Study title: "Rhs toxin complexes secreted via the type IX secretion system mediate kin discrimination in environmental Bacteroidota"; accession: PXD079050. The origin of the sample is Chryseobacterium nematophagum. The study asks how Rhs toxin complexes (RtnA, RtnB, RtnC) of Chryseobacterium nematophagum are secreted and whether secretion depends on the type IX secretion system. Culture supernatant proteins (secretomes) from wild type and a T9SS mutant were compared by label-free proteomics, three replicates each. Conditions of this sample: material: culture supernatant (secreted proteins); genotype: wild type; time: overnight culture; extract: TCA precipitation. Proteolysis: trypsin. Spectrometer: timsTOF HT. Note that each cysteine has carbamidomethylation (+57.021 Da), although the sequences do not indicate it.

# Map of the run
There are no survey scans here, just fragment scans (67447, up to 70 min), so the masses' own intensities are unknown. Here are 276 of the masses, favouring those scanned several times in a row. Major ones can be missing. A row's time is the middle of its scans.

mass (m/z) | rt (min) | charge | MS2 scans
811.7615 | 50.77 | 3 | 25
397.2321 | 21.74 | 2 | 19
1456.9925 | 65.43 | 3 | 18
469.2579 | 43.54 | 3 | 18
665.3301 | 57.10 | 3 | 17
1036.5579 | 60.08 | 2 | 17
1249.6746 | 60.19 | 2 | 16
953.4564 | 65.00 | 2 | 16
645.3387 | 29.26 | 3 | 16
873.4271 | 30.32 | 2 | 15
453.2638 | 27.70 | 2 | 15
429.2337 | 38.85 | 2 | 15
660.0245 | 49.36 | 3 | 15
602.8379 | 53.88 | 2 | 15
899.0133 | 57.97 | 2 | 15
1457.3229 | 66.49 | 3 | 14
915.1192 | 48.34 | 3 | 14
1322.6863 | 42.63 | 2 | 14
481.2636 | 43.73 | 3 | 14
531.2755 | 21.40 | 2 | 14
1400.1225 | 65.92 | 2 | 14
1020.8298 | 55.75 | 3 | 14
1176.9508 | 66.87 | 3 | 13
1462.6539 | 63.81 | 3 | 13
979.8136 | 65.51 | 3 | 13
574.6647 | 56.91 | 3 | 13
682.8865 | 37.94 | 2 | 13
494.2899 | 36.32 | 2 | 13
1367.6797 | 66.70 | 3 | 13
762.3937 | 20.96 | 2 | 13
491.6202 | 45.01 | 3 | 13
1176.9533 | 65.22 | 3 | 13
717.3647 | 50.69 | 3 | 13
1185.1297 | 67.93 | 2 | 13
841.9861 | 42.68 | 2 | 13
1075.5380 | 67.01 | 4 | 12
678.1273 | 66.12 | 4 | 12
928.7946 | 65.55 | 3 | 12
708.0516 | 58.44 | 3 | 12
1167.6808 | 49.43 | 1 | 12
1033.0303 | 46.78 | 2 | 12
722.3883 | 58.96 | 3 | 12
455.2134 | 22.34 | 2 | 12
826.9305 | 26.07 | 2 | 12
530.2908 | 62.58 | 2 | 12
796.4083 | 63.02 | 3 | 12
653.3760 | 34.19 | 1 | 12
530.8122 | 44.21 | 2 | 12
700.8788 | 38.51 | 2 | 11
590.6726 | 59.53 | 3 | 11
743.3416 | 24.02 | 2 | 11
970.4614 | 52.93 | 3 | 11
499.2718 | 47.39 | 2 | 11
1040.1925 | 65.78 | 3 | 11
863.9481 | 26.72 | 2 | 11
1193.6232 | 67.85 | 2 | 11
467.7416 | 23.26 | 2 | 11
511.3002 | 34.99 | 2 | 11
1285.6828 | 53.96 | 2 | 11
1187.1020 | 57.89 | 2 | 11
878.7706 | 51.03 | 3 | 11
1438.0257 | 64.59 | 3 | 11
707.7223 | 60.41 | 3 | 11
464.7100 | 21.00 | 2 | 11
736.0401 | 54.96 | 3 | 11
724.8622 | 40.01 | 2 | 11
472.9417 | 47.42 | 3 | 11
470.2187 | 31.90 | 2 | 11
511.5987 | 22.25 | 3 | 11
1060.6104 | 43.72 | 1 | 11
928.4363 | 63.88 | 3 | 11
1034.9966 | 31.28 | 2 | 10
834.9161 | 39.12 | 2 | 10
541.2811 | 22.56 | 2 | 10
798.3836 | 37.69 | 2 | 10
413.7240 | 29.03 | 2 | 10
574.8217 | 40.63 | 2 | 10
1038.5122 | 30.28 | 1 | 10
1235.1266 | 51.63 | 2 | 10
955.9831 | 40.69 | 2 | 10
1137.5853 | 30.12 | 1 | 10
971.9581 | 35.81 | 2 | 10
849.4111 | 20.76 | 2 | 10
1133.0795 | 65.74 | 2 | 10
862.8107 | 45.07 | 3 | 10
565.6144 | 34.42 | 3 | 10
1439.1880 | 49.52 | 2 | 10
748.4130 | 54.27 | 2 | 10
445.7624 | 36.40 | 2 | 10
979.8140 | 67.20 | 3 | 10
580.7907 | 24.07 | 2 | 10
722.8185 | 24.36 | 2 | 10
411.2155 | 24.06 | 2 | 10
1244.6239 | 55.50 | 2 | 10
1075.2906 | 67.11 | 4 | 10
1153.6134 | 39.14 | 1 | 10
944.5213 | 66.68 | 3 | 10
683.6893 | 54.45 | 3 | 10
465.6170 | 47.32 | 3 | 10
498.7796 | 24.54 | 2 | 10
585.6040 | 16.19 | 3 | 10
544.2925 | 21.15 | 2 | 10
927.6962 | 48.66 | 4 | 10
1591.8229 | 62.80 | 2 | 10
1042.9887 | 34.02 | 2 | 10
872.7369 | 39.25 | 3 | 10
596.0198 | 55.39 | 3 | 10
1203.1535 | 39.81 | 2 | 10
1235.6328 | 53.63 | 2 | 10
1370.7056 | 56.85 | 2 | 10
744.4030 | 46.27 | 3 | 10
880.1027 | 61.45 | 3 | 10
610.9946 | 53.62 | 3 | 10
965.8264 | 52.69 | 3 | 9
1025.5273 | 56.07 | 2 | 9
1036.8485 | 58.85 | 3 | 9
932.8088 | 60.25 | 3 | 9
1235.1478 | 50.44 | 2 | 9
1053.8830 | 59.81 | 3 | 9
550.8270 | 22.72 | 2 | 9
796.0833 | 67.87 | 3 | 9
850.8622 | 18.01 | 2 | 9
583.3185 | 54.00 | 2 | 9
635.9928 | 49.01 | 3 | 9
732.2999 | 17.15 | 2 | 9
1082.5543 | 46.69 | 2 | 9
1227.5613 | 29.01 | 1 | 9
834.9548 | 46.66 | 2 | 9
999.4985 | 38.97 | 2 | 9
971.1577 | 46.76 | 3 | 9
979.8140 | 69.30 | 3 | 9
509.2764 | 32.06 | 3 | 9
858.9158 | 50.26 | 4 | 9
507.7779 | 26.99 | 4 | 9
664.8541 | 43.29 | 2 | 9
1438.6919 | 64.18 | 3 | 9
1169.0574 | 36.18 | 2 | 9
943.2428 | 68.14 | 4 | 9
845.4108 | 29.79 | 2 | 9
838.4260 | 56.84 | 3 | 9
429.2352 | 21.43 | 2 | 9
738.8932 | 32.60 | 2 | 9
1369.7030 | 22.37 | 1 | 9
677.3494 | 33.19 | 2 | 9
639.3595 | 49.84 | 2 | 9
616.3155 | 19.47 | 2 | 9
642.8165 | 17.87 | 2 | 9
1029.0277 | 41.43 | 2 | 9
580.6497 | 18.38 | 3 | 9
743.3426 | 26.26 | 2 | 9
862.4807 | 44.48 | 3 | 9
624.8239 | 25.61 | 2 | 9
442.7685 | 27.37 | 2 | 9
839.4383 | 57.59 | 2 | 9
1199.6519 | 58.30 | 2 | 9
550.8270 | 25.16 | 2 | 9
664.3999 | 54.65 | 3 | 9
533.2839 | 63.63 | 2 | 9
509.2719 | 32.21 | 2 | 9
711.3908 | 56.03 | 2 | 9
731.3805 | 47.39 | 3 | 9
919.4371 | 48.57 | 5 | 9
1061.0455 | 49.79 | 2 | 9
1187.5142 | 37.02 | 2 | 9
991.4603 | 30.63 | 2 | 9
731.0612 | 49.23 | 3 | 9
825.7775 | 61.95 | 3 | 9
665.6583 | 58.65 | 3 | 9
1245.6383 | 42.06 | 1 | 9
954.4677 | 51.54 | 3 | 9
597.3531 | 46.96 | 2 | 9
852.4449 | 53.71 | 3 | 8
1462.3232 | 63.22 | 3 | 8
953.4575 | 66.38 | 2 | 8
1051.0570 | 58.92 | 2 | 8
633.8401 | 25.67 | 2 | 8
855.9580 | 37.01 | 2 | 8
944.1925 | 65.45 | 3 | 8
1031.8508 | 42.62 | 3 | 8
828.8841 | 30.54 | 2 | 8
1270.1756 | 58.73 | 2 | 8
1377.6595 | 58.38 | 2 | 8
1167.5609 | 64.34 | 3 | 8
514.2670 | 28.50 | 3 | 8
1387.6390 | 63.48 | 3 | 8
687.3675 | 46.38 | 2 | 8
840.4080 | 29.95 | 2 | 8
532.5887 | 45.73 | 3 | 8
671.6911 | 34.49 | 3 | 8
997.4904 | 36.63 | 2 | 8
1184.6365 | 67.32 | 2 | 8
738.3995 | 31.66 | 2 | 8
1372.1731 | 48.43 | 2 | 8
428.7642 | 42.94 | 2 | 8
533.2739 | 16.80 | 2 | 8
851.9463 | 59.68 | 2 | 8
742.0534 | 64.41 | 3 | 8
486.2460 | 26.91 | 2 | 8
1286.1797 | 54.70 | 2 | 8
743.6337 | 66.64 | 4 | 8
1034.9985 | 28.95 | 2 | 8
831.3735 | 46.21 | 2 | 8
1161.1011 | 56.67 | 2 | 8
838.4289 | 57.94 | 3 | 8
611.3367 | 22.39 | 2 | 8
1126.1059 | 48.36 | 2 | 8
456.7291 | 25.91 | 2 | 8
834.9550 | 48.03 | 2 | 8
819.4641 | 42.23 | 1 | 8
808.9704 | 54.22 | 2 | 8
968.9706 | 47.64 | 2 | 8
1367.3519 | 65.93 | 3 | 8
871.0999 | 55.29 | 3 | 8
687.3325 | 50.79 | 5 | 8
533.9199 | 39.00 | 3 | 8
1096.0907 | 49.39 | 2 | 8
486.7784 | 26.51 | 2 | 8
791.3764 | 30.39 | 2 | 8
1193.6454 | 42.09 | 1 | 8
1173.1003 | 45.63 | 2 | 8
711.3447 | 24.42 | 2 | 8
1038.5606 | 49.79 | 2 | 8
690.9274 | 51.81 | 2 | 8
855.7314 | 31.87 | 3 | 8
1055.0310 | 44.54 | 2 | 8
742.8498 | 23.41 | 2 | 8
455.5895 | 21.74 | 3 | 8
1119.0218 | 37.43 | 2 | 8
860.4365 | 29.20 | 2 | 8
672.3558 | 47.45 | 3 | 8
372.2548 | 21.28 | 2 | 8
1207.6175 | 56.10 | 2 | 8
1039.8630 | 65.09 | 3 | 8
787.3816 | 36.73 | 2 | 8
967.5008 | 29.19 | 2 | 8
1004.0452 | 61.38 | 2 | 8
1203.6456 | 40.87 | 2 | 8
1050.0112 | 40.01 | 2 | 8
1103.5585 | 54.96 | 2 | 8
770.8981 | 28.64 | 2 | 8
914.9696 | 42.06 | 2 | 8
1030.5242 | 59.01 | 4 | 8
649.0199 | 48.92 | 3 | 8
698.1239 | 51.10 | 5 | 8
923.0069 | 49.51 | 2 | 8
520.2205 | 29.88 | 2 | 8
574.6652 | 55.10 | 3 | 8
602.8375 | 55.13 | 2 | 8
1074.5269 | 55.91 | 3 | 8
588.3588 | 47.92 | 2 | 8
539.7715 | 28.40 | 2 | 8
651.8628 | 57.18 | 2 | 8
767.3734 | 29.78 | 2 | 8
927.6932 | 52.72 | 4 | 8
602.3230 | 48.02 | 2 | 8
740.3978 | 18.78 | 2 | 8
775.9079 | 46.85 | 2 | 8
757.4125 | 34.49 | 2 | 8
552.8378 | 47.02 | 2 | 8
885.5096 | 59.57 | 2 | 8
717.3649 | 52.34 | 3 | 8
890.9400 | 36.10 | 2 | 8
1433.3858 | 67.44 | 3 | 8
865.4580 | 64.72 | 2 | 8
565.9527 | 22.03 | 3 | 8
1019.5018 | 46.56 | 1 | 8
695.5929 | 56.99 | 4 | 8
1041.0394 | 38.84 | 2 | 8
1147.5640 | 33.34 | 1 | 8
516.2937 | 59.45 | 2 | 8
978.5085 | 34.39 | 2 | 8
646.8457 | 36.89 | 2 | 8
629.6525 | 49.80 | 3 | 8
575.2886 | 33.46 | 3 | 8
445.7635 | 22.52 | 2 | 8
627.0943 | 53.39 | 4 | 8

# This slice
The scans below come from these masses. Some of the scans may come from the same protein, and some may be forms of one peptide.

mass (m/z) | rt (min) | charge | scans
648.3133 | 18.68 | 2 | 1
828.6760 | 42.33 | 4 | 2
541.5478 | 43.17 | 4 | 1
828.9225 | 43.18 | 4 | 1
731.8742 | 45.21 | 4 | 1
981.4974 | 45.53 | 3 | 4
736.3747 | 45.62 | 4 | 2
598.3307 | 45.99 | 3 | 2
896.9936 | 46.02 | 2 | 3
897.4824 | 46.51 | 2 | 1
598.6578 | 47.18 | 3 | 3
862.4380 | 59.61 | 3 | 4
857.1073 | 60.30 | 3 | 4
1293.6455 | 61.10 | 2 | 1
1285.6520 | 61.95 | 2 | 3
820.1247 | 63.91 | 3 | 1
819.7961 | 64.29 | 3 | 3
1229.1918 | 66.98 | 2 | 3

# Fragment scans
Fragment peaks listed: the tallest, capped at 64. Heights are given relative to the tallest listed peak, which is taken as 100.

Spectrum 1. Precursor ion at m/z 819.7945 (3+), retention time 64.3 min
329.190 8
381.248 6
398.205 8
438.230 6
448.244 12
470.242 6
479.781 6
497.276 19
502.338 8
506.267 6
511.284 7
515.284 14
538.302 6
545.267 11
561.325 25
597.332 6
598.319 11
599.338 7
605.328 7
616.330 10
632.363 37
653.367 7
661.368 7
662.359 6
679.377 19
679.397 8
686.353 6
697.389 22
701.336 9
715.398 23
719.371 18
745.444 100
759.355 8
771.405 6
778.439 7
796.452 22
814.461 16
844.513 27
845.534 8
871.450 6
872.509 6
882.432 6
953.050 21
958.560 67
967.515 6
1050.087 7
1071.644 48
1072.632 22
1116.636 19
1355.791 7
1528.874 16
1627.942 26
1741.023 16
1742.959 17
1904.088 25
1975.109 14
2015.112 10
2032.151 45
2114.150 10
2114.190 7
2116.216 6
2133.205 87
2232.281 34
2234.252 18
Candidates, best first:
  SIQSVTVVNSSGGGILNVLALTAEK (secure)
Ions assigned: 448.244 (y4), 561.325 (y5), 632.363 (y6), 745.444 (y7), 844.513 (y8), 958.560 (y9), 479.781 (y9 2+), 1071.644 (y10), 1355.791 (y14), 1742.959 (y18), 515.284 (b5), 616.330 (b6), 715.398 (b7), 814.461 (b8), 398.205 (b4-H2O), 497.276 (b5-H2O), 598.319 (b6-H2O), 697.389 (b7-H2O), 796.452 (b8-H2O)
Probable second peptide in the scan: NLVTGAYLVNITDEAGKVVLNKK (3+), giving 502.338 (y4), 719.371 (b7), 1528.874 (y14), 1627.942 (y15), 1741.023 (y16), 1904.088 (y17), 2032.151 (y19), 2133.205 (y20)

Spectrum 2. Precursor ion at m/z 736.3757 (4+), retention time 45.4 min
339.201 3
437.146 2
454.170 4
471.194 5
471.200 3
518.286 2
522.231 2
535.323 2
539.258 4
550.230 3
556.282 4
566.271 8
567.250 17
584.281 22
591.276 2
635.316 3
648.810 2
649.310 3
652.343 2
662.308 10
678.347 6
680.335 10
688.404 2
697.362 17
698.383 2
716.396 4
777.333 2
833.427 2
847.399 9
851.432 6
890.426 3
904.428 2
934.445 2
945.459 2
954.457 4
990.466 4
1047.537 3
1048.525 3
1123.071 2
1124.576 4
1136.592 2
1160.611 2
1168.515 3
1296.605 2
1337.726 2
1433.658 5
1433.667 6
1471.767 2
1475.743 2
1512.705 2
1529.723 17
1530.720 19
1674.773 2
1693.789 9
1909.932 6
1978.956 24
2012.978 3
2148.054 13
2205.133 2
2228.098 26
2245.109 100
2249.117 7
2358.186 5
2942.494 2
Candidates, best first:
  QNNNLIPGIATLYPHKYDIDANNQ(deam)SK (uncertain)
  QNNNLIPGIATLYPHKYDIDAN(deam)NQSK (outside chance)
  QNNNLIPGIATLYPHKYDIDANN(deam)QSK (outside chance)
Ions assigned, assuming the first: 591.276 (y5), 662.308 (y6), 777.333 (y7), 890.426 (y8), 1168.515 (y10), 1296.605 (y11), 648.810 (y11 2+), 1433.667 (y12), 1530.720 (y13), 1693.789 (y14), 847.399 (y14 2+), 954.457 (y16 2+), 1978.956 (y17), 471.194 (b4), 584.281 (b5), 697.362 (b6), 851.432 (b8), 1136.592 (b11), 1512.705 (y13-H2O), 945.459 (y16-H2O 2+), 2228.098 (y20-H2O), 454.170 (b4-NH3), 566.271 (b5-H2O), 567.250 (b5-NH3), 680.335 (b6-NH3), 833.427 (b8-H2O), 556.282 (a5), 339.201 (PGIA internal), 649.310 (y11 2+ M+1)

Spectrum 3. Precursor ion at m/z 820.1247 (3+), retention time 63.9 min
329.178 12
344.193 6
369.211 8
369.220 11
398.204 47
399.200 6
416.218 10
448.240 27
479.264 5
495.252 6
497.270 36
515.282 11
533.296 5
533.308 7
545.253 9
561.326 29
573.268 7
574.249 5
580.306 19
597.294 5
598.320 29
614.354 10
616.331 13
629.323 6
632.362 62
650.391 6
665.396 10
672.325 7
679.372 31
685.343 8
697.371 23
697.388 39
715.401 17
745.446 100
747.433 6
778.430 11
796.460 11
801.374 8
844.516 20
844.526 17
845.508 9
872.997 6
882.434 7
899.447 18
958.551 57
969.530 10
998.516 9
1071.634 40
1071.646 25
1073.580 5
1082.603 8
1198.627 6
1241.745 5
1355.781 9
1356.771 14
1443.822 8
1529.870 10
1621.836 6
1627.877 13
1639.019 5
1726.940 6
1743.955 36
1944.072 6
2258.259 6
Candidates, best first:
  SIQSVTVVNSSGGGILNVLALTAEK isolated at M+1 (uncertain)
  SIQSVTVVN(deam)SSGGGILNVLALTAEK (outside chance)
Ions assigned, assuming the first: 448.240 (y4), 561.326 (y5), 632.362 (y6), 745.446 (y7), 844.516 (y8), 958.551 (y9), 1071.646 (y10), 1241.745 (y12), 1355.781 (y14), 1529.870 (y16), 329.178 (b3), 416.218 (b4), 515.282 (b5), 616.331 (b6), 715.401 (b7), 614.354 (y6-H2O), 398.204 (b4-H2O), 497.270 (b5-H2O), 598.320 (b6-H2O), 697.388 (b7-H2O), 796.460 (b8-H2O), 998.516 (b10-NH3), 1198.627 (b13-H2O)

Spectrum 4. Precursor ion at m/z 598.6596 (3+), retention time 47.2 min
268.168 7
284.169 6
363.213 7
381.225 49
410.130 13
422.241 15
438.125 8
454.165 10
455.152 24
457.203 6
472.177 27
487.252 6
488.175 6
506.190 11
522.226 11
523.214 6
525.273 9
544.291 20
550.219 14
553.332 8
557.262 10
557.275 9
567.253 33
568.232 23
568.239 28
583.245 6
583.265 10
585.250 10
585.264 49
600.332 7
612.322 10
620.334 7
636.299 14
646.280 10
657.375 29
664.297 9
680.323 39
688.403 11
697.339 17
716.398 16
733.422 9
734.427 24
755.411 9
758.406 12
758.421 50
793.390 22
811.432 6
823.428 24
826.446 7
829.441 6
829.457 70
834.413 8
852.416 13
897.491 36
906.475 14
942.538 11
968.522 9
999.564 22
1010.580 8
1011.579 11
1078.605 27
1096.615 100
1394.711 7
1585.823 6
Candidates, best first:
  QN(deam)NNLIPGIATLYPHK (outside chance)
  QNN(deam)NLIPGIATLYPHK (outside chance)
  Q(deam)NNNLIPGIATLYPHK (outside chance)
  QNNN(deam)LIPGIATLYPHK (outside chance)
Ions assigned, assuming the first: 284.169 (y2), 381.225 (y3), 544.291 (y4), 657.375 (y5), 758.421 (y6), 829.457 (y7), 942.538 (y8), 999.564 (y9), 1096.615 (y10), 472.177 (b4), 585.264 (b5), 852.416 (b8), 363.213 (y3-H2O), 1078.605 (y10-H2O), 454.165 (b4-H2O), 455.152 (b4-NH3), 567.253 (b5-H2O), 568.239 (b5-NH3), 834.413 (b8-H2O), 268.168 (IPG internal), 457.203 (N(deam)NNL internal), 553.332 (PGIATL internal)

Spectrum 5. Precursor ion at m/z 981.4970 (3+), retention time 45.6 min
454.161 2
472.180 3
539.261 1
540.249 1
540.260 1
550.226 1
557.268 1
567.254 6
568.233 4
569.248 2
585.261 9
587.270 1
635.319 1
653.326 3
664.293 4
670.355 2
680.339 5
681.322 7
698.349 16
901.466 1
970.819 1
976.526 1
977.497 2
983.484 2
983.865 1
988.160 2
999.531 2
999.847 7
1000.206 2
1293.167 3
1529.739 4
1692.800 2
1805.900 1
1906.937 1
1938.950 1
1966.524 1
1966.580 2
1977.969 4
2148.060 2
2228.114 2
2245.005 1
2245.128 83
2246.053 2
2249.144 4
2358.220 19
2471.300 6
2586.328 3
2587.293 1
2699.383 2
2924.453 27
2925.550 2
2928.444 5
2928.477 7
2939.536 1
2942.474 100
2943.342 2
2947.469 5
Candidates, best first:
  QN(deam)NNLIPGIATLYPHKYDIDANNQSK (outside chance)
  QNN(deam)NLIPGIATLYPHKYDIDANNQSK (outside chance)
  Q(deam)NNNLIPGIATLYPHKYDIDANNQSK (outside chance)
  QNNN(deam)LIPGIATLYPHKYDIDANNQSK (outside chance)
Ions assigned, assuming the first: 1529.739 (y13), 1692.800 (y14), 1805.900 (y15), 1906.937 (y16), 1977.969 (y17), 2148.060 (y19), 2245.128 (y20), 2358.220 (y21), 2471.300 (y22), 1293.167 (y23 2+), 2699.383 (y24), 472.180 (b4), 585.261 (b5), 698.349 (b6), 2228.114 (y20-NH3), 567.254 (b5-H2O), 568.233 (b5-NH3), 680.339 (b6-H2O), 681.322 (b6-NH3), 557.268 (a5), 670.355 (a6), 2942.474 (precursor)

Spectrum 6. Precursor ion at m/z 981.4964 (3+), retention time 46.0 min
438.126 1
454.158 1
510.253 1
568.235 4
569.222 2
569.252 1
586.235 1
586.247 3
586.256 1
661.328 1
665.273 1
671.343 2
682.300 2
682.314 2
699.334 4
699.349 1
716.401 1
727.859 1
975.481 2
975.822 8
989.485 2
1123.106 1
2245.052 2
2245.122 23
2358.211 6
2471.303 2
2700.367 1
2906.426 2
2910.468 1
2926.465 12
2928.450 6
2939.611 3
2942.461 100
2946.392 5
Candidates, best first:
  QNN(deam)NLIPGIATLYPHKYDIDANNQSK (outside chance)
  QNNN(deam)LIPGIATLYPHKYDIDANNQSK (outside chance)
  QN(deam)NNLIPGIATLYPHKYDIDANNQSK (outside chance)
Ions assigned, assuming the first: 661.328 (y6), 989.485 (y17 2+), 2245.122 (y20), 2358.211 (y21), 2471.303 (y22), 2700.367 (y24), 568.235 (b5-NH3), 975.481 (precursor-H2O 3+), 975.822 (precursor-NH3 3+), 2942.461 (precursor)

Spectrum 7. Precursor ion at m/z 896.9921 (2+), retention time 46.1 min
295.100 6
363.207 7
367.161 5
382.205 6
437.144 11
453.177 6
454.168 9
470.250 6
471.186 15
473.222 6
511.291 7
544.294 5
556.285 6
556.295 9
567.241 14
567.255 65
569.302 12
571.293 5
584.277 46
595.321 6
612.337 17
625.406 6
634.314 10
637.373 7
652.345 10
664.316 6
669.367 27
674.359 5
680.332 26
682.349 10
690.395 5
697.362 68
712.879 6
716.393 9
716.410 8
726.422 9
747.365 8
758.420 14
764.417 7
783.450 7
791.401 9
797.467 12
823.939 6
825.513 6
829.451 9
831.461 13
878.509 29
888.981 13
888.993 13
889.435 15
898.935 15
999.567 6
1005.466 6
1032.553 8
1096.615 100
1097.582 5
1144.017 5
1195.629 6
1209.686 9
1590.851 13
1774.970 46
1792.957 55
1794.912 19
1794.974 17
Candidates, best first:
  QNNNLIPGIATLYPHK (secure)
Ions assigned: 544.294 (y4), 758.420 (y6), 829.451 (y7), 999.567 (y9), 1096.615 (y10), 1209.686 (y11), 471.186 (b4), 584.277 (b5), 697.362 (b6), 823.939 (b15 2+), 453.177 (b4-H2O), 454.168 (b4-NH3), 567.255 (b5-NH3), 680.332 (b6-NH3), 556.285 (a5), 669.367 (a6)

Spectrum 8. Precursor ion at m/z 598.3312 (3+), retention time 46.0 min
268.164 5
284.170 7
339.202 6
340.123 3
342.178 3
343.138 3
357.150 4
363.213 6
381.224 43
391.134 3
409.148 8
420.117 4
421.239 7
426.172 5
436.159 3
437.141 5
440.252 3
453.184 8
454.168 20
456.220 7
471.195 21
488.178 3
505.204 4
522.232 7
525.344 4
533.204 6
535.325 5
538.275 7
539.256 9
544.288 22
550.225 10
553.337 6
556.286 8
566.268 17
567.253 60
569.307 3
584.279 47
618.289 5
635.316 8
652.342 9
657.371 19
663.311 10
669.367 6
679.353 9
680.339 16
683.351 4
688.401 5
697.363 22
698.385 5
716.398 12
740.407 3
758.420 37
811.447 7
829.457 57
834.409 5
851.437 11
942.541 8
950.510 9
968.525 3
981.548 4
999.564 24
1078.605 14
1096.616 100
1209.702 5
The same neutral mass as scan 7, at another charge and at about the same time. The peaks in common include scan 7's b5, b6, y4, y6, y7, y9, y10 and y11.
Candidates, best first:
  QNNNLIPGIATLYPHK (secure)
Ions assigned: 284.170 (y2), 381.224 (y3), 544.288 (y4), 657.371 (y5), 758.420 (y6), 829.457 (y7), 942.541 (y8), 999.564 (y9), 1096.616 (y10), 1209.702 (y11), 357.150 (b3), 471.195 (b4), 584.279 (b5), 697.363 (b6), 851.437 (b8), 363.213 (y3-H2O), 740.407 (y6-H2O), 811.447 (y7-H2O), 981.548 (y9-H2O), 1078.605 (y10-H2O), 340.123 (b3-NH3), 453.184 (b4-H2O), 454.168 (b4-NH3), 566.268 (b5-H2O), 567.253 (b5-NH3), 679.353 (b6-H2O), 680.339 (b6-NH3), 834.409 (b8-NH3), 556.286 (a5), 669.367 (a6), 268.164 (IPG internal), 339.202 (PGIA internal), 342.178 (NNL internal), 343.138 (NNN internal), 440.252 (PGIAT internal), 456.220 (NNNL internal), 553.337 (PGIATL internal)

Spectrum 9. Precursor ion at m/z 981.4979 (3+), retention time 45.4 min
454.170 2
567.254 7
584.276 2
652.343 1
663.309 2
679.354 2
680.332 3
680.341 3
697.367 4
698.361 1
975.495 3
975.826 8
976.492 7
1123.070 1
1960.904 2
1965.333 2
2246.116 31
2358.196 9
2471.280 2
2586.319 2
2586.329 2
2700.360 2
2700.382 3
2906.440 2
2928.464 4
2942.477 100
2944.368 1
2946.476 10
Candidates, best first:
  QNNNLIPGIATLYPHKYDIDANNQ(deam)SK (outside chance)
  QNNNLIPGIATLYPHKYDIDANNQSK isolated at M+1 (outside chance)
  QNNNLIPGIATLYPHKYDIDANN(deam)QSK (outside chance)
  QNNNLIPGIATLYPHKYDIDAN(deam)NQSK (outside chance)
Ions assigned, assuming the first: 2246.116 (y20), 2586.319 (y23), 2700.360 (y24), 584.276 (b5), 697.367 (b6), 1960.904 (y17-H2O), 454.170 (b4-NH3), 567.254 (b5-NH3), 679.354 (b6-H2O), 680.332 (b6-NH3), 975.495 (precursor-H2O 3+), 975.826 (precursor-NH3 3+), 2942.477 (precursor)

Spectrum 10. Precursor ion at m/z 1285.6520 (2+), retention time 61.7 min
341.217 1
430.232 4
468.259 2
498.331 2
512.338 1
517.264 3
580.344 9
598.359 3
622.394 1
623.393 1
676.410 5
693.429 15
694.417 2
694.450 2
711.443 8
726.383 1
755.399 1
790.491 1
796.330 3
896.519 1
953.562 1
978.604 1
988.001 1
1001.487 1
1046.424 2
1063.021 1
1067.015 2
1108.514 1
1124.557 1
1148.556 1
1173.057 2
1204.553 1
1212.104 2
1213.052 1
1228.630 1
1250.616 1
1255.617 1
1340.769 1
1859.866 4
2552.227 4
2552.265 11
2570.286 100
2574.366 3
Candidates, best first:
  IINVASIPGLSFQLASYSSN(deam)NSMR (uncertain)
  IINVASIPGLSFQLASYSSNN(deam)SMR (outside chance)
  IINVASIPGLSFQLASYSSNNSMR(cit) (outside chance)
Ions assigned, assuming the first: 796.330 (y7), 1046.424 (y9), 1859.866 (y17), 341.217 (b3), 598.359 (b6), 711.443 (b7), 978.604 (b10), 1340.769 (b13), 580.344 (b6-H2O), 693.429 (b7-H2O), 694.417 (b7-NH3), 790.491 (b8-H2O)

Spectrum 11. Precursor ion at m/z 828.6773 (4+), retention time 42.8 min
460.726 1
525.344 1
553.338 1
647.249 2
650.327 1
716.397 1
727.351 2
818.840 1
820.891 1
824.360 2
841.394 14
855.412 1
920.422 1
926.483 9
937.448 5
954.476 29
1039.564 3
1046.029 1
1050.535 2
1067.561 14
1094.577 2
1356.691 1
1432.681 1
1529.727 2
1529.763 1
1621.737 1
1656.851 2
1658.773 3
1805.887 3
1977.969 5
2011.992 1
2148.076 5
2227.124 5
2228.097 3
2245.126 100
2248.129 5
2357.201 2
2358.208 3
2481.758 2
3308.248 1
Candidates, best first:
  VNRQ(deam)NNNLIPGIATLYPHKYDIDANNQSK (outside chance)
  VN(deam)RQNNNLIPGIATLYPHKYDIDANNQSK (outside chance)
  VNRQN(deam)NNLIPGIATLYPHKYDIDANNQSK (outside chance)
  VNRQNN(deam)NLIPGIATLYPHKYDIDANNQSK (outside chance)
Ions assigned, assuming the first: 1432.681 (y12), 1529.727 (y13), 1805.887 (y15), 1977.969 (y17), 1046.029 (y18 2+), 2148.076 (y19), 2245.126 (y20), 2358.208 (y21), 727.351 (b6), 841.394 (b7), 954.476 (b8), 1067.561 (b9), 2227.124 (y20-H2O), 2228.097 (y20-NH3), 824.360 (b7-NH3), 937.448 (b8-NH3), 1050.535 (b9-NH3), 926.483 (a8), 1039.564 (a9), 553.338 (PGIATL internal)

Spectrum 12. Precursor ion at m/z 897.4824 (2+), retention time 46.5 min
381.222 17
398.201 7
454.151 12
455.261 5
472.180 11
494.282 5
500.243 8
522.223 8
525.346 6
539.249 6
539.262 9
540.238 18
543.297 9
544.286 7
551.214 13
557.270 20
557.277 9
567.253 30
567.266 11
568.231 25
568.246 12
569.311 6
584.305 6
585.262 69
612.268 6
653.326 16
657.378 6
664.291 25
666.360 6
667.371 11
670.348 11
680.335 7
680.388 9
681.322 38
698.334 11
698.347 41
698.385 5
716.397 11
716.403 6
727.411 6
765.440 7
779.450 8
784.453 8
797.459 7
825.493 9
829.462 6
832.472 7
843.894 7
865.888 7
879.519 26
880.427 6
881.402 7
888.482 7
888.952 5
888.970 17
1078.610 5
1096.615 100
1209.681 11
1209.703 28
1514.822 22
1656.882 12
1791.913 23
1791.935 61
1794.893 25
Candidates, best first:
  QNN(deam)NLIPGIATLYPHK (uncertain)
  QN(deam)NNLIPGIATLYPHK (outside chance)
  QNNN(deam)LIPGIATLYPHK (outside chance)
  Q(deam)NNNLIPGIATLYPHK (outside chance)
Ions assigned, assuming the first: 381.222 (y3), 544.286 (y4), 657.378 (y5), 829.462 (y7), 1096.615 (y10), 1209.703 (y11), 472.180 (b4), 585.262 (b5), 698.347 (b6), 1078.610 (y10-H2O), 567.253 (b5-H2O), 568.231 (b5-NH3), 680.335 (b6-H2O), 681.322 (b6-NH3), 557.270 (a5), 670.348 (a6), 888.482 (precursor-H2O 2+), 888.970 (precursor-NH3 2+)

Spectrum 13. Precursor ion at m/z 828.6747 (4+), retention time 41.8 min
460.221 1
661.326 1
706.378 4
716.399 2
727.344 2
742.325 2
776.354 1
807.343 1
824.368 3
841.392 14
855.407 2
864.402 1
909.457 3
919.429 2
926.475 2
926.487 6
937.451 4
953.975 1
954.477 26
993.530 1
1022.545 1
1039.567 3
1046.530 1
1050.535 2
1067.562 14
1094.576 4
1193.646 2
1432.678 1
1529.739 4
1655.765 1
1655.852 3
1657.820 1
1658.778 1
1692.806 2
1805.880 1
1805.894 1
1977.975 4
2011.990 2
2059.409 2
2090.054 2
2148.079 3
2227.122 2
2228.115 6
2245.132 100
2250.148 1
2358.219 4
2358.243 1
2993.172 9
Candidates, best first:
  VNRQ(deam)NNNLIPGIATLYPHKYDIDANNQSK (outside chance)
  VN(deam)RQNNNLIPGIATLYPHKYDIDANNQSK (outside chance)
  VNRQN(deam)NNLIPGIATLYPHKYDIDANNQSK (outside chance)
  VNRQNN(deam)NLIPGIATLYPHKYDIDANNQSK (outside chance)
Ions assigned, assuming the first: 661.326 (y6), 776.354 (y7), 1432.678 (y12), 1529.739 (y13), 1692.806 (y14), 1805.880 (y15), 953.975 (y16 2+), 1977.975 (y17), 2148.079 (y19), 2245.132 (y20), 2358.219 (y21), 727.344 (b6), 841.392 (b7), 954.477 (b8), 1067.562 (b9), 2227.122 (y20-H2O), 2228.115 (y20-NH3), 824.368 (b7-NH3), 937.451 (b8-NH3), 1050.535 (b9-NH3), 926.487 (a8), 1039.567 (a9)

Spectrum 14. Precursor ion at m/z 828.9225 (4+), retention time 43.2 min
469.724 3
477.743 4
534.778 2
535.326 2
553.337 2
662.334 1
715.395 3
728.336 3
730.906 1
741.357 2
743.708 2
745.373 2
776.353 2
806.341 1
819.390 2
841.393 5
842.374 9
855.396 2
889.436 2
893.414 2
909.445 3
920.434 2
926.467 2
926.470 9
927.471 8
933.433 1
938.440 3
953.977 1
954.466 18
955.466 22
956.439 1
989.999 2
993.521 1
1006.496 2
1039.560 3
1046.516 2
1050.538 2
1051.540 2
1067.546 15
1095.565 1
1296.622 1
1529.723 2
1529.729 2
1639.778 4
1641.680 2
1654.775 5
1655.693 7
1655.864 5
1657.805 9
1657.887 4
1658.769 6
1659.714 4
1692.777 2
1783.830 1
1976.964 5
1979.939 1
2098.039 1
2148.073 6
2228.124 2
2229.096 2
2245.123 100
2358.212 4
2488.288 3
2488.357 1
Candidates, best first:
  VN(deam)RQNNNLIPGIATLYPHKYDIDANNQSK isolated at M+1 (outside chance)
  VNRQ(deam)NN(deam)NLIPGIATLYPHKYDIDANNQSK (outside chance)
  VN(deam)RQNN(deam)NLIPGIATLYPHKYDIDANNQSK (outside chance)
  VNRQN(deam)N(deam)NLIPGIATLYPHKYDIDANNQSK (outside chance)
Ions assigned, assuming the first: 776.353 (y7), 889.436 (y8), 1529.729 (y13), 1692.777 (y14), 953.977 (y16 2+), 2148.073 (y19), 2245.123 (y20), 2358.212 (y21), 841.393 (b7), 954.466 (b8), 477.743 (b8 2+), 1067.546 (b9), 2228.124 (y20-NH3), 1050.538 (b9-NH3), 1039.560 (a9), 553.337 (PGIATL internal), 955.466 (b8 M+1), 1051.540 (b9-NH3 M+1)

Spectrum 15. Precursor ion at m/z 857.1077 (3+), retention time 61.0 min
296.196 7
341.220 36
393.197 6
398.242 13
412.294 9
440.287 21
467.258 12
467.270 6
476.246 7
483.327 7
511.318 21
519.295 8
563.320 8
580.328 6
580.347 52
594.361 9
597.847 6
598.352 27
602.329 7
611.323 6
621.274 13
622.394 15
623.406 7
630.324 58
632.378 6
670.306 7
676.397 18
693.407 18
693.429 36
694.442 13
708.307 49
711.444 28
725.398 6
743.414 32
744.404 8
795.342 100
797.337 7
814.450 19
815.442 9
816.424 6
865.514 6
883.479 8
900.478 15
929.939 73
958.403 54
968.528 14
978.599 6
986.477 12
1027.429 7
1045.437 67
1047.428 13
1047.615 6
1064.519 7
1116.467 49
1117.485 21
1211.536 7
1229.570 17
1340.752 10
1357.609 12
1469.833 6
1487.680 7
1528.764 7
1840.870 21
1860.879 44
Candidates, best first:
  IINVASIPGLSFQLASYSSNNSMR (secure)
Ions assigned: 393.197 (y3), 621.274 (y5), 708.307 (y6), 795.342 (y7), 958.403 (y8), 1045.437 (y9), 1116.467 (y10), 1229.570 (y11), 1357.609 (y12), 929.939 (y17 2+), 986.477 (y18 2+), 341.220 (b3), 440.287 (b4), 511.318 (b5), 598.352 (b6), 711.444 (b7), 865.514 (b9), 978.599 (b10), 1340.752 (b13), 1027.429 (y9-H2O), 1211.536 (y11-H2O), 670.306 (y12-H2O 2+), 1487.680 (y13-NH3), 1840.870 (y17-H2O), 580.347 (b6-H2O), 693.429 (b7-H2O), 1047.615 (b11-H2O), 412.294 (a4), 483.327 (a5), 398.242 (INVA internal), 476.246 (LSFQ internal), 630.324 (PGLSFQ internal)

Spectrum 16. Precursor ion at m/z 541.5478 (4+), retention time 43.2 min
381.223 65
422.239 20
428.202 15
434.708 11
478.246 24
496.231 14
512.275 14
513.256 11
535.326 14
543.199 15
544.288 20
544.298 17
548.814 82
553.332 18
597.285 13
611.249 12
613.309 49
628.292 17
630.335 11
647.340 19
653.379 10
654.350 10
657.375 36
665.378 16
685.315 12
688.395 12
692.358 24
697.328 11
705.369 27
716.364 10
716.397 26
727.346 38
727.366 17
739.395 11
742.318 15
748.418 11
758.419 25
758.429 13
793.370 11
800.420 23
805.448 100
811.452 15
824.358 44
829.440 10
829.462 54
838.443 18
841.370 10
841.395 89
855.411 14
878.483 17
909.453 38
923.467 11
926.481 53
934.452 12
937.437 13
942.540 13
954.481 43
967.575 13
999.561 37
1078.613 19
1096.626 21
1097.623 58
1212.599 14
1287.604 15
Candidates, best first:
  VNRQN(deam)NNLIPGIATLYPHK (uncertain)
  VNRQ(deam)NNNLIPGIATLYPHK (outside chance)
  VN(deam)RQNNNLIPGIATLYPHK (outside chance)
Ions assigned, assuming the first: 381.223 (y3), 544.288 (y4), 657.375 (y5), 758.419 (y6), 829.462 (y7), 942.540 (y8), 999.561 (y9), 1096.626 (y10), 548.814 (y10 2+), 613.309 (b5), 727.346 (b6), 841.395 (b7), 954.481 (b8), 811.452 (y7-H2O), 1078.613 (y10-H2O), 653.379 (y12-NH3 2+), 824.358 (b7-NH3), 937.437 (b8-NH3), 926.481 (a8)

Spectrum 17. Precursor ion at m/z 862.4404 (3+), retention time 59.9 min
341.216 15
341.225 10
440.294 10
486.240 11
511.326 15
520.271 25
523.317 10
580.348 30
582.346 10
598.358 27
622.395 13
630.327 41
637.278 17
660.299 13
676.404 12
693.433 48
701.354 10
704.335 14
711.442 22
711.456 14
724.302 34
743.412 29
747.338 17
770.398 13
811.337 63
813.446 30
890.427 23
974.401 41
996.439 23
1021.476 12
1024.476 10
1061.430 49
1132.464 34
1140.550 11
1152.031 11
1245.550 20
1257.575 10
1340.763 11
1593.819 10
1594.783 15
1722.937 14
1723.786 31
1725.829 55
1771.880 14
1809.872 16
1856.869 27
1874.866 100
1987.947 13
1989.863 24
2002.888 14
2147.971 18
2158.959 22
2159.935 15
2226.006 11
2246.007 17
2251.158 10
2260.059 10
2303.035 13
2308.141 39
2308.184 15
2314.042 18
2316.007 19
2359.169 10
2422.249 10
Compared with scan 15, this peptide measures about 16.00 Da heavier. Recurring here: that scan's b3, b4, b5, b6, b7 and b13. Shifted by that mass: that scan's y5 to 637.278, y6 to 724.302, y7 to 811.337, y8 to 974.401, y9 to 1061.430.
Candidates, best first:
  IINVASIPGLSFQLASYSSNNSM(ox)R (secure)
Ions assigned: 637.278 (y5), 724.302 (y6), 811.337 (y7), 974.401 (y8), 1061.430 (y9), 1132.464 (y10), 1245.550 (y11), 1874.866 (y17), 1987.947 (y18), 2359.169 (y22), 341.216 (b3), 440.294 (b4), 511.326 (b5), 598.358 (b6), 711.442 (b7), 1340.763 (b13), 747.338 (y7-CH4SO), 1856.869 (y17-H2O), 580.348 (b6-H2O), 693.433 (b7-H2O), 630.327 (PGLSFQ internal)

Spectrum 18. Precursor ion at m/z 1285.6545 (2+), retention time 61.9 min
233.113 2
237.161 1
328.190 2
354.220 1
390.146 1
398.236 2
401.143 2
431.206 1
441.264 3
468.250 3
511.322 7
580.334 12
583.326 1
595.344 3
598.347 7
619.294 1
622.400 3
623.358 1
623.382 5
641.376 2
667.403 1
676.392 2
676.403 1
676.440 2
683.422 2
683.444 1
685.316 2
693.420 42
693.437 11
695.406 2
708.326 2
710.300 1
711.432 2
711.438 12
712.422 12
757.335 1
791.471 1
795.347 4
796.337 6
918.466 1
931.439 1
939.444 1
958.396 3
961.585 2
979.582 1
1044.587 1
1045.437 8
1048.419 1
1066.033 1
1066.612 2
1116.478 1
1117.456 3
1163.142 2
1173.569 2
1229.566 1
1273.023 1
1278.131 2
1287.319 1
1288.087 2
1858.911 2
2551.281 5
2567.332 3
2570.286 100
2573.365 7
Candidates, best first: no confident match

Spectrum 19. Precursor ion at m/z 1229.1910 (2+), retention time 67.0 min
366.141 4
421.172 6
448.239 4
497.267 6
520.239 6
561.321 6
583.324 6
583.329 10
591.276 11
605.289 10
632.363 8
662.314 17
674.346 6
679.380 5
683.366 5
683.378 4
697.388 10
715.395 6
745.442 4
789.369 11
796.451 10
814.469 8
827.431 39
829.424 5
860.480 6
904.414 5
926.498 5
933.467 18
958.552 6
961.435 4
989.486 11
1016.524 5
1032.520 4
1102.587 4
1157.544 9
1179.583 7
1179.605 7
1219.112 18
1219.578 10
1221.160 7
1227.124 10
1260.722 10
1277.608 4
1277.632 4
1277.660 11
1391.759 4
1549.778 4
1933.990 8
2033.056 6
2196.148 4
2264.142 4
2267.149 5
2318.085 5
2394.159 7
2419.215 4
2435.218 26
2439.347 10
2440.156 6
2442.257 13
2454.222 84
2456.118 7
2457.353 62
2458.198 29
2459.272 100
The same neutral mass as scan 1, in a different charge state, but 3 min later. Recurring here: scan 1's b7, b8, y4, y5, y6, y7 and y9.
Candidates, best first:
  SIQSVTVVNSSGGGILNVLALTAEK (probable)
Ions assigned: 448.239 (y4), 561.321 (y5), 632.363 (y6), 745.442 (y7), 958.552 (y9), 715.395 (b7), 814.469 (b8), 1102.587 (b11), 497.267 (b5-H2O), 697.388 (b7-H2O), 796.451 (b8-H2O), 2457.353 (precursor)
Probable second peptide in the scan: LNVNELINGNYLISLDLDNGQK (2+), giving 674.346 (y6), 683.366 (b6), 789.369 (y7), 989.486 (y9), 1549.778 (y14)

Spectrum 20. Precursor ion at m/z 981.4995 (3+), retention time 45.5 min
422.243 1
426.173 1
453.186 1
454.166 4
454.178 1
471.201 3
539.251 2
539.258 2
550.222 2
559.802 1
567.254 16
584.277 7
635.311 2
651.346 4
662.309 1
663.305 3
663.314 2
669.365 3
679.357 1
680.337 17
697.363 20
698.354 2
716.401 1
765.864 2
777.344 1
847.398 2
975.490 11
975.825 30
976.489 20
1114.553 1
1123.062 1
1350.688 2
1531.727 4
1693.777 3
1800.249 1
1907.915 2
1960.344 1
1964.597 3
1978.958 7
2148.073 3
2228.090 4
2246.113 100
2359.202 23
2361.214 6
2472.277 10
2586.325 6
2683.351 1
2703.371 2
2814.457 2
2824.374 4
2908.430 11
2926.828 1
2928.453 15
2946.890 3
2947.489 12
Candidates, best first:
  QNNNLIPGIATLYPHKYDIDANNQ(deam)SK (outside chance)
  QNNNLIPGIATLYPHKYDIDANN(deam)QSK (outside chance)
  QNNNLIPGIATLYPHKYDIDAN(deam)NQSK (outside chance)
Ions assigned, assuming the first: 662.309 (y6), 777.344 (y7), 765.864 (y13 2+), 1693.777 (y14), 847.398 (y14 2+), 1907.915 (y16), 1978.958 (y17), 2246.113 (y20), 2359.202 (y21), 2472.277 (y22), 2586.325 (y23), 1350.688 (y24 2+), 471.201 (b4), 584.277 (b5), 697.363 (b6), 2228.090 (y20-H2O), 1114.553 (y20-H2O 2+), 2683.351 (y24-NH3), 453.186 (b4-H2O), 454.166 (b4-NH3), 567.254 (b5-NH3), 679.357 (b6-H2O), 680.337 (b6-NH3), 669.365 (a6), 975.490 (precursor-H2O 3+), 975.825 (precursor-NH3 3+)

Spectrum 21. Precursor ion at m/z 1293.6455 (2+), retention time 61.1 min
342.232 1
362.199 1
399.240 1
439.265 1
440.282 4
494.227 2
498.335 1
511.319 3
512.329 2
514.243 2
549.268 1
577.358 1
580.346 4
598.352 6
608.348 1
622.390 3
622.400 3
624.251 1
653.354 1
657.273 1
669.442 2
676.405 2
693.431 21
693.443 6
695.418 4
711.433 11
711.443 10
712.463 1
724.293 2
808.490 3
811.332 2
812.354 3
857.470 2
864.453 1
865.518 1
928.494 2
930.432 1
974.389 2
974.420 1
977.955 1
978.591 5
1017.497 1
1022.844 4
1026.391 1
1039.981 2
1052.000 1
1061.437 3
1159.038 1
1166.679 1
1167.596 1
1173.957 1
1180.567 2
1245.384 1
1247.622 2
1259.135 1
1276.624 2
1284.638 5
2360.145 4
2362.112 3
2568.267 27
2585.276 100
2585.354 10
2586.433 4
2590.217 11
Relative to scan 17, the neutral mass is about 0.98 Da heavier. Shared peaks include scan 17's b5, b6, b7, y6, y7, y8 and y9. Shifted by that mass: that scan's y22 to 2360.145.
Candidates, best first:
  IINVASIPGLSFQ(deam)LASYSSNNSM(ox)R (favoured)
  IINVASIPGLSFQLASYSSNNSM(ox)R isolated at M+1 (outside chance)
Ions assigned, assuming the first: 724.293 (y6), 811.332 (y7), 974.389 (y8), 1061.437 (y9), 2360.145 (y22), 1180.567 (y22 2+), 440.282 (b4), 511.319 (b5), 598.352 (b6), 711.443 (b7), 808.490 (b8), 865.518 (b9), 978.591 (b10), 580.346 (b6-H2O), 693.431 (b7-H2O), 1284.638 (precursor-H2O 2+)

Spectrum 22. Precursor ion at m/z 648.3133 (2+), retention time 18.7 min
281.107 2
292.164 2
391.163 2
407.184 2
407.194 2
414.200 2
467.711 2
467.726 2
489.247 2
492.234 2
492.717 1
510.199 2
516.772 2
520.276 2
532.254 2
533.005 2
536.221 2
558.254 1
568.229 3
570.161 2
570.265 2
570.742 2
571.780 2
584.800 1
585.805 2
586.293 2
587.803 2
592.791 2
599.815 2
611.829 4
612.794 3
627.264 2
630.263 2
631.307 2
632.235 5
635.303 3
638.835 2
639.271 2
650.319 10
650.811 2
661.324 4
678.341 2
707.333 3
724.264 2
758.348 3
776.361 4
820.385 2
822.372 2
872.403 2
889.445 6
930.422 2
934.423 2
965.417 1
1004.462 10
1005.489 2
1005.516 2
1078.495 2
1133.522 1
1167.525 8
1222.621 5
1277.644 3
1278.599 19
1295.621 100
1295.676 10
Candidates, best first:
  KYDIDANNQSK (secure)
Ions assigned: 661.324 (y6), 776.361 (y7), 889.445 (y8), 1004.462 (y9), 1167.525 (y10), 292.164 (b2), 407.194 (b3), 520.276 (b4), 635.303 (b5), 820.385 (b7), 934.423 (b8), 467.711 (b8 2+), 758.348 (y7-H2O), 872.403 (y8-NH3), 1295.621 (precursor)

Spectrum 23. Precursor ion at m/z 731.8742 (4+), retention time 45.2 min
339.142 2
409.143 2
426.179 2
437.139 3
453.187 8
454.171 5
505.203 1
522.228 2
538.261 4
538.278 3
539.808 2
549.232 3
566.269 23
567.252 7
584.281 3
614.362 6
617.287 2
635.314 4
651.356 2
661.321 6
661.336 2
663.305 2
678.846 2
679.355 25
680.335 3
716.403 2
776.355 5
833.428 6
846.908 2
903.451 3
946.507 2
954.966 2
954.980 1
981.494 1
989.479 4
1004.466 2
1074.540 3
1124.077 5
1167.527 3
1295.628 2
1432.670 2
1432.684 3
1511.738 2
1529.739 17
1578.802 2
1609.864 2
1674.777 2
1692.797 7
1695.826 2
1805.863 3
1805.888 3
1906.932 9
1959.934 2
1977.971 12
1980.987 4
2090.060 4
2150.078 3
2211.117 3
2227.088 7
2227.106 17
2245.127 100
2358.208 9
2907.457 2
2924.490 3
Relative to scan 22, this peptide measures about 1628.86 Da heavier. Recurring here: that scan's y6, y7, y9 and y10.
Candidates, best first:
  (pyro)-QNNNLIPGIATLYPHKYDIDANNQSK (secure)
Ions assigned: 661.321 (y6), 776.355 (y7), 1004.466 (y9), 1167.527 (y10), 1295.628 (y11), 1432.684 (y12), 1529.739 (y13), 1692.797 (y14), 846.908 (y14 2+), 1805.888 (y15), 903.451 (y15 2+), 1906.932 (y16), 1977.971 (y17), 989.479 (y17 2+), 1074.540 (y19 2+), 2245.127 (y20), 2358.208 (y21), 454.171 (b4), 567.252 (b5), 680.335 (b6), 679.355 (b18 3+), 1511.738 (y13-H2O), 1674.777 (y14-H2O), 1959.934 (y17-H2O), 2227.106 (y20-H2O), 437.139 (b4-NH3), 663.305 (b6-NH3)

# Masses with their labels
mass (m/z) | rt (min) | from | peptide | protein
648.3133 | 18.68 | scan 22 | KYDIDANNQSK | T9SS C-terminal target domain-containing protein (A0A3M7LEM2)
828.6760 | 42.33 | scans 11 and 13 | VNRQ(deam)NNNLIPGIATLYPHKYDIDANNQSK (site uncertain) | T9SS C-terminal target domain-containing protein (A0A3M7LEM2)
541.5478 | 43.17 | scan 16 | VNRQN(deam)NNLIPGIATLYPHK (site uncertain) | T9SS C-terminal target domain-containing protein (A0A3M7LEM2)
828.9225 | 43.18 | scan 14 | VN(deam)RQNNNLIPGIATLYPHKYDIDANNQSK isolated at M+1 (only a guess) | T9SS C-terminal target domain-containing protein (A0A3M7LEM2), if the peptide is right
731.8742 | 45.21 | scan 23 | (pyro)-QNNNLIPGIATLYPHKYDIDANNQSK | T9SS C-terminal target domain-containing protein (A0A3M7LEM2)
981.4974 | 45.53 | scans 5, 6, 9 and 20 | QN(deam)NNLIPGIATLYPHKYDIDANNQSK (site uncertain) | T9SS C-terminal target domain-containing protein (A0A3M7LEM2)
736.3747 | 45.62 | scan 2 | QNNNLIPGIATLYPHKYDIDANNQ(deam)SK (site uncertain) | T9SS C-terminal target domain-containing protein (A0A3M7LEM2)
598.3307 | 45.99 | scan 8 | QNNNLIPGIATLYPHK | T9SS C-terminal target domain-containing protein (A0A3M7LEM2)
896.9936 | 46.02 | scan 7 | QNNNLIPGIATLYPHK | T9SS C-terminal target domain-containing protein (A0A3M7LEM2)
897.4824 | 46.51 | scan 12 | QNN(deam)NLIPGIATLYPHK (site uncertain) | T9SS C-terminal target domain-containing protein (A0A3M7LEM2)
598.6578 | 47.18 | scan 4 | QN(deam)NNLIPGIATLYPHK (site uncertain) | T9SS C-terminal target domain-containing protein (A0A3M7LEM2)
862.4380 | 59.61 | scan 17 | IINVASIPGLSFQLASYSSNNSM(ox)R | T9SS C-terminal target domain-containing protein (A0A3M7LEM2)
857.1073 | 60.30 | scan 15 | IINVASIPGLSFQLASYSSNNSMR | T9SS C-terminal target domain-containing protein (A0A3M7LEM2)
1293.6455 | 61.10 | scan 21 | IINVASIPGLSFQ(deam)LASYSSNNSM(ox)R (uncertain) | T9SS C-terminal target domain-containing protein (A0A3M7LEM2)
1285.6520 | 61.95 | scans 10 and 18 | IINVASIPGLSFQLASYSSN(deam)NSMR (site uncertain) | T9SS C-terminal target domain-containing protein (A0A3M7LEM2)
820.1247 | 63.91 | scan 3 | SIQSVTVVNSSGGGILNVLALTAEK isolated at M+1 (uncertain) | T9SS C-terminal target domain-containing protein (A0A3M7LEM2), if the peptide is right
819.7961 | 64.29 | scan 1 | SIQSVTVVNSSGGGILNVLALTAEK | T9SS C-terminal target domain-containing protein (A0A3M7LEM2)
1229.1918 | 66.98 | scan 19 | SIQSVTVVNSSGGGILNVLALTAEK | T9SS C-terminal target domain-containing protein (A0A3M7LEM2)

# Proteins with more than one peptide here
- Scans 1, 2, 4, 5, 7, 8, 10, 11, 12, 13, 15, 16, 17, 19, 20, 21, 22 and 23: 7 peptides of T9SS C-terminal target domain-containing protein (D1632_04235, A0A3M7LEM2). These scans cover residues 88-111 and 183-236 of its 322 residues. Scans 3, 6, 9 and 14 may belong here too.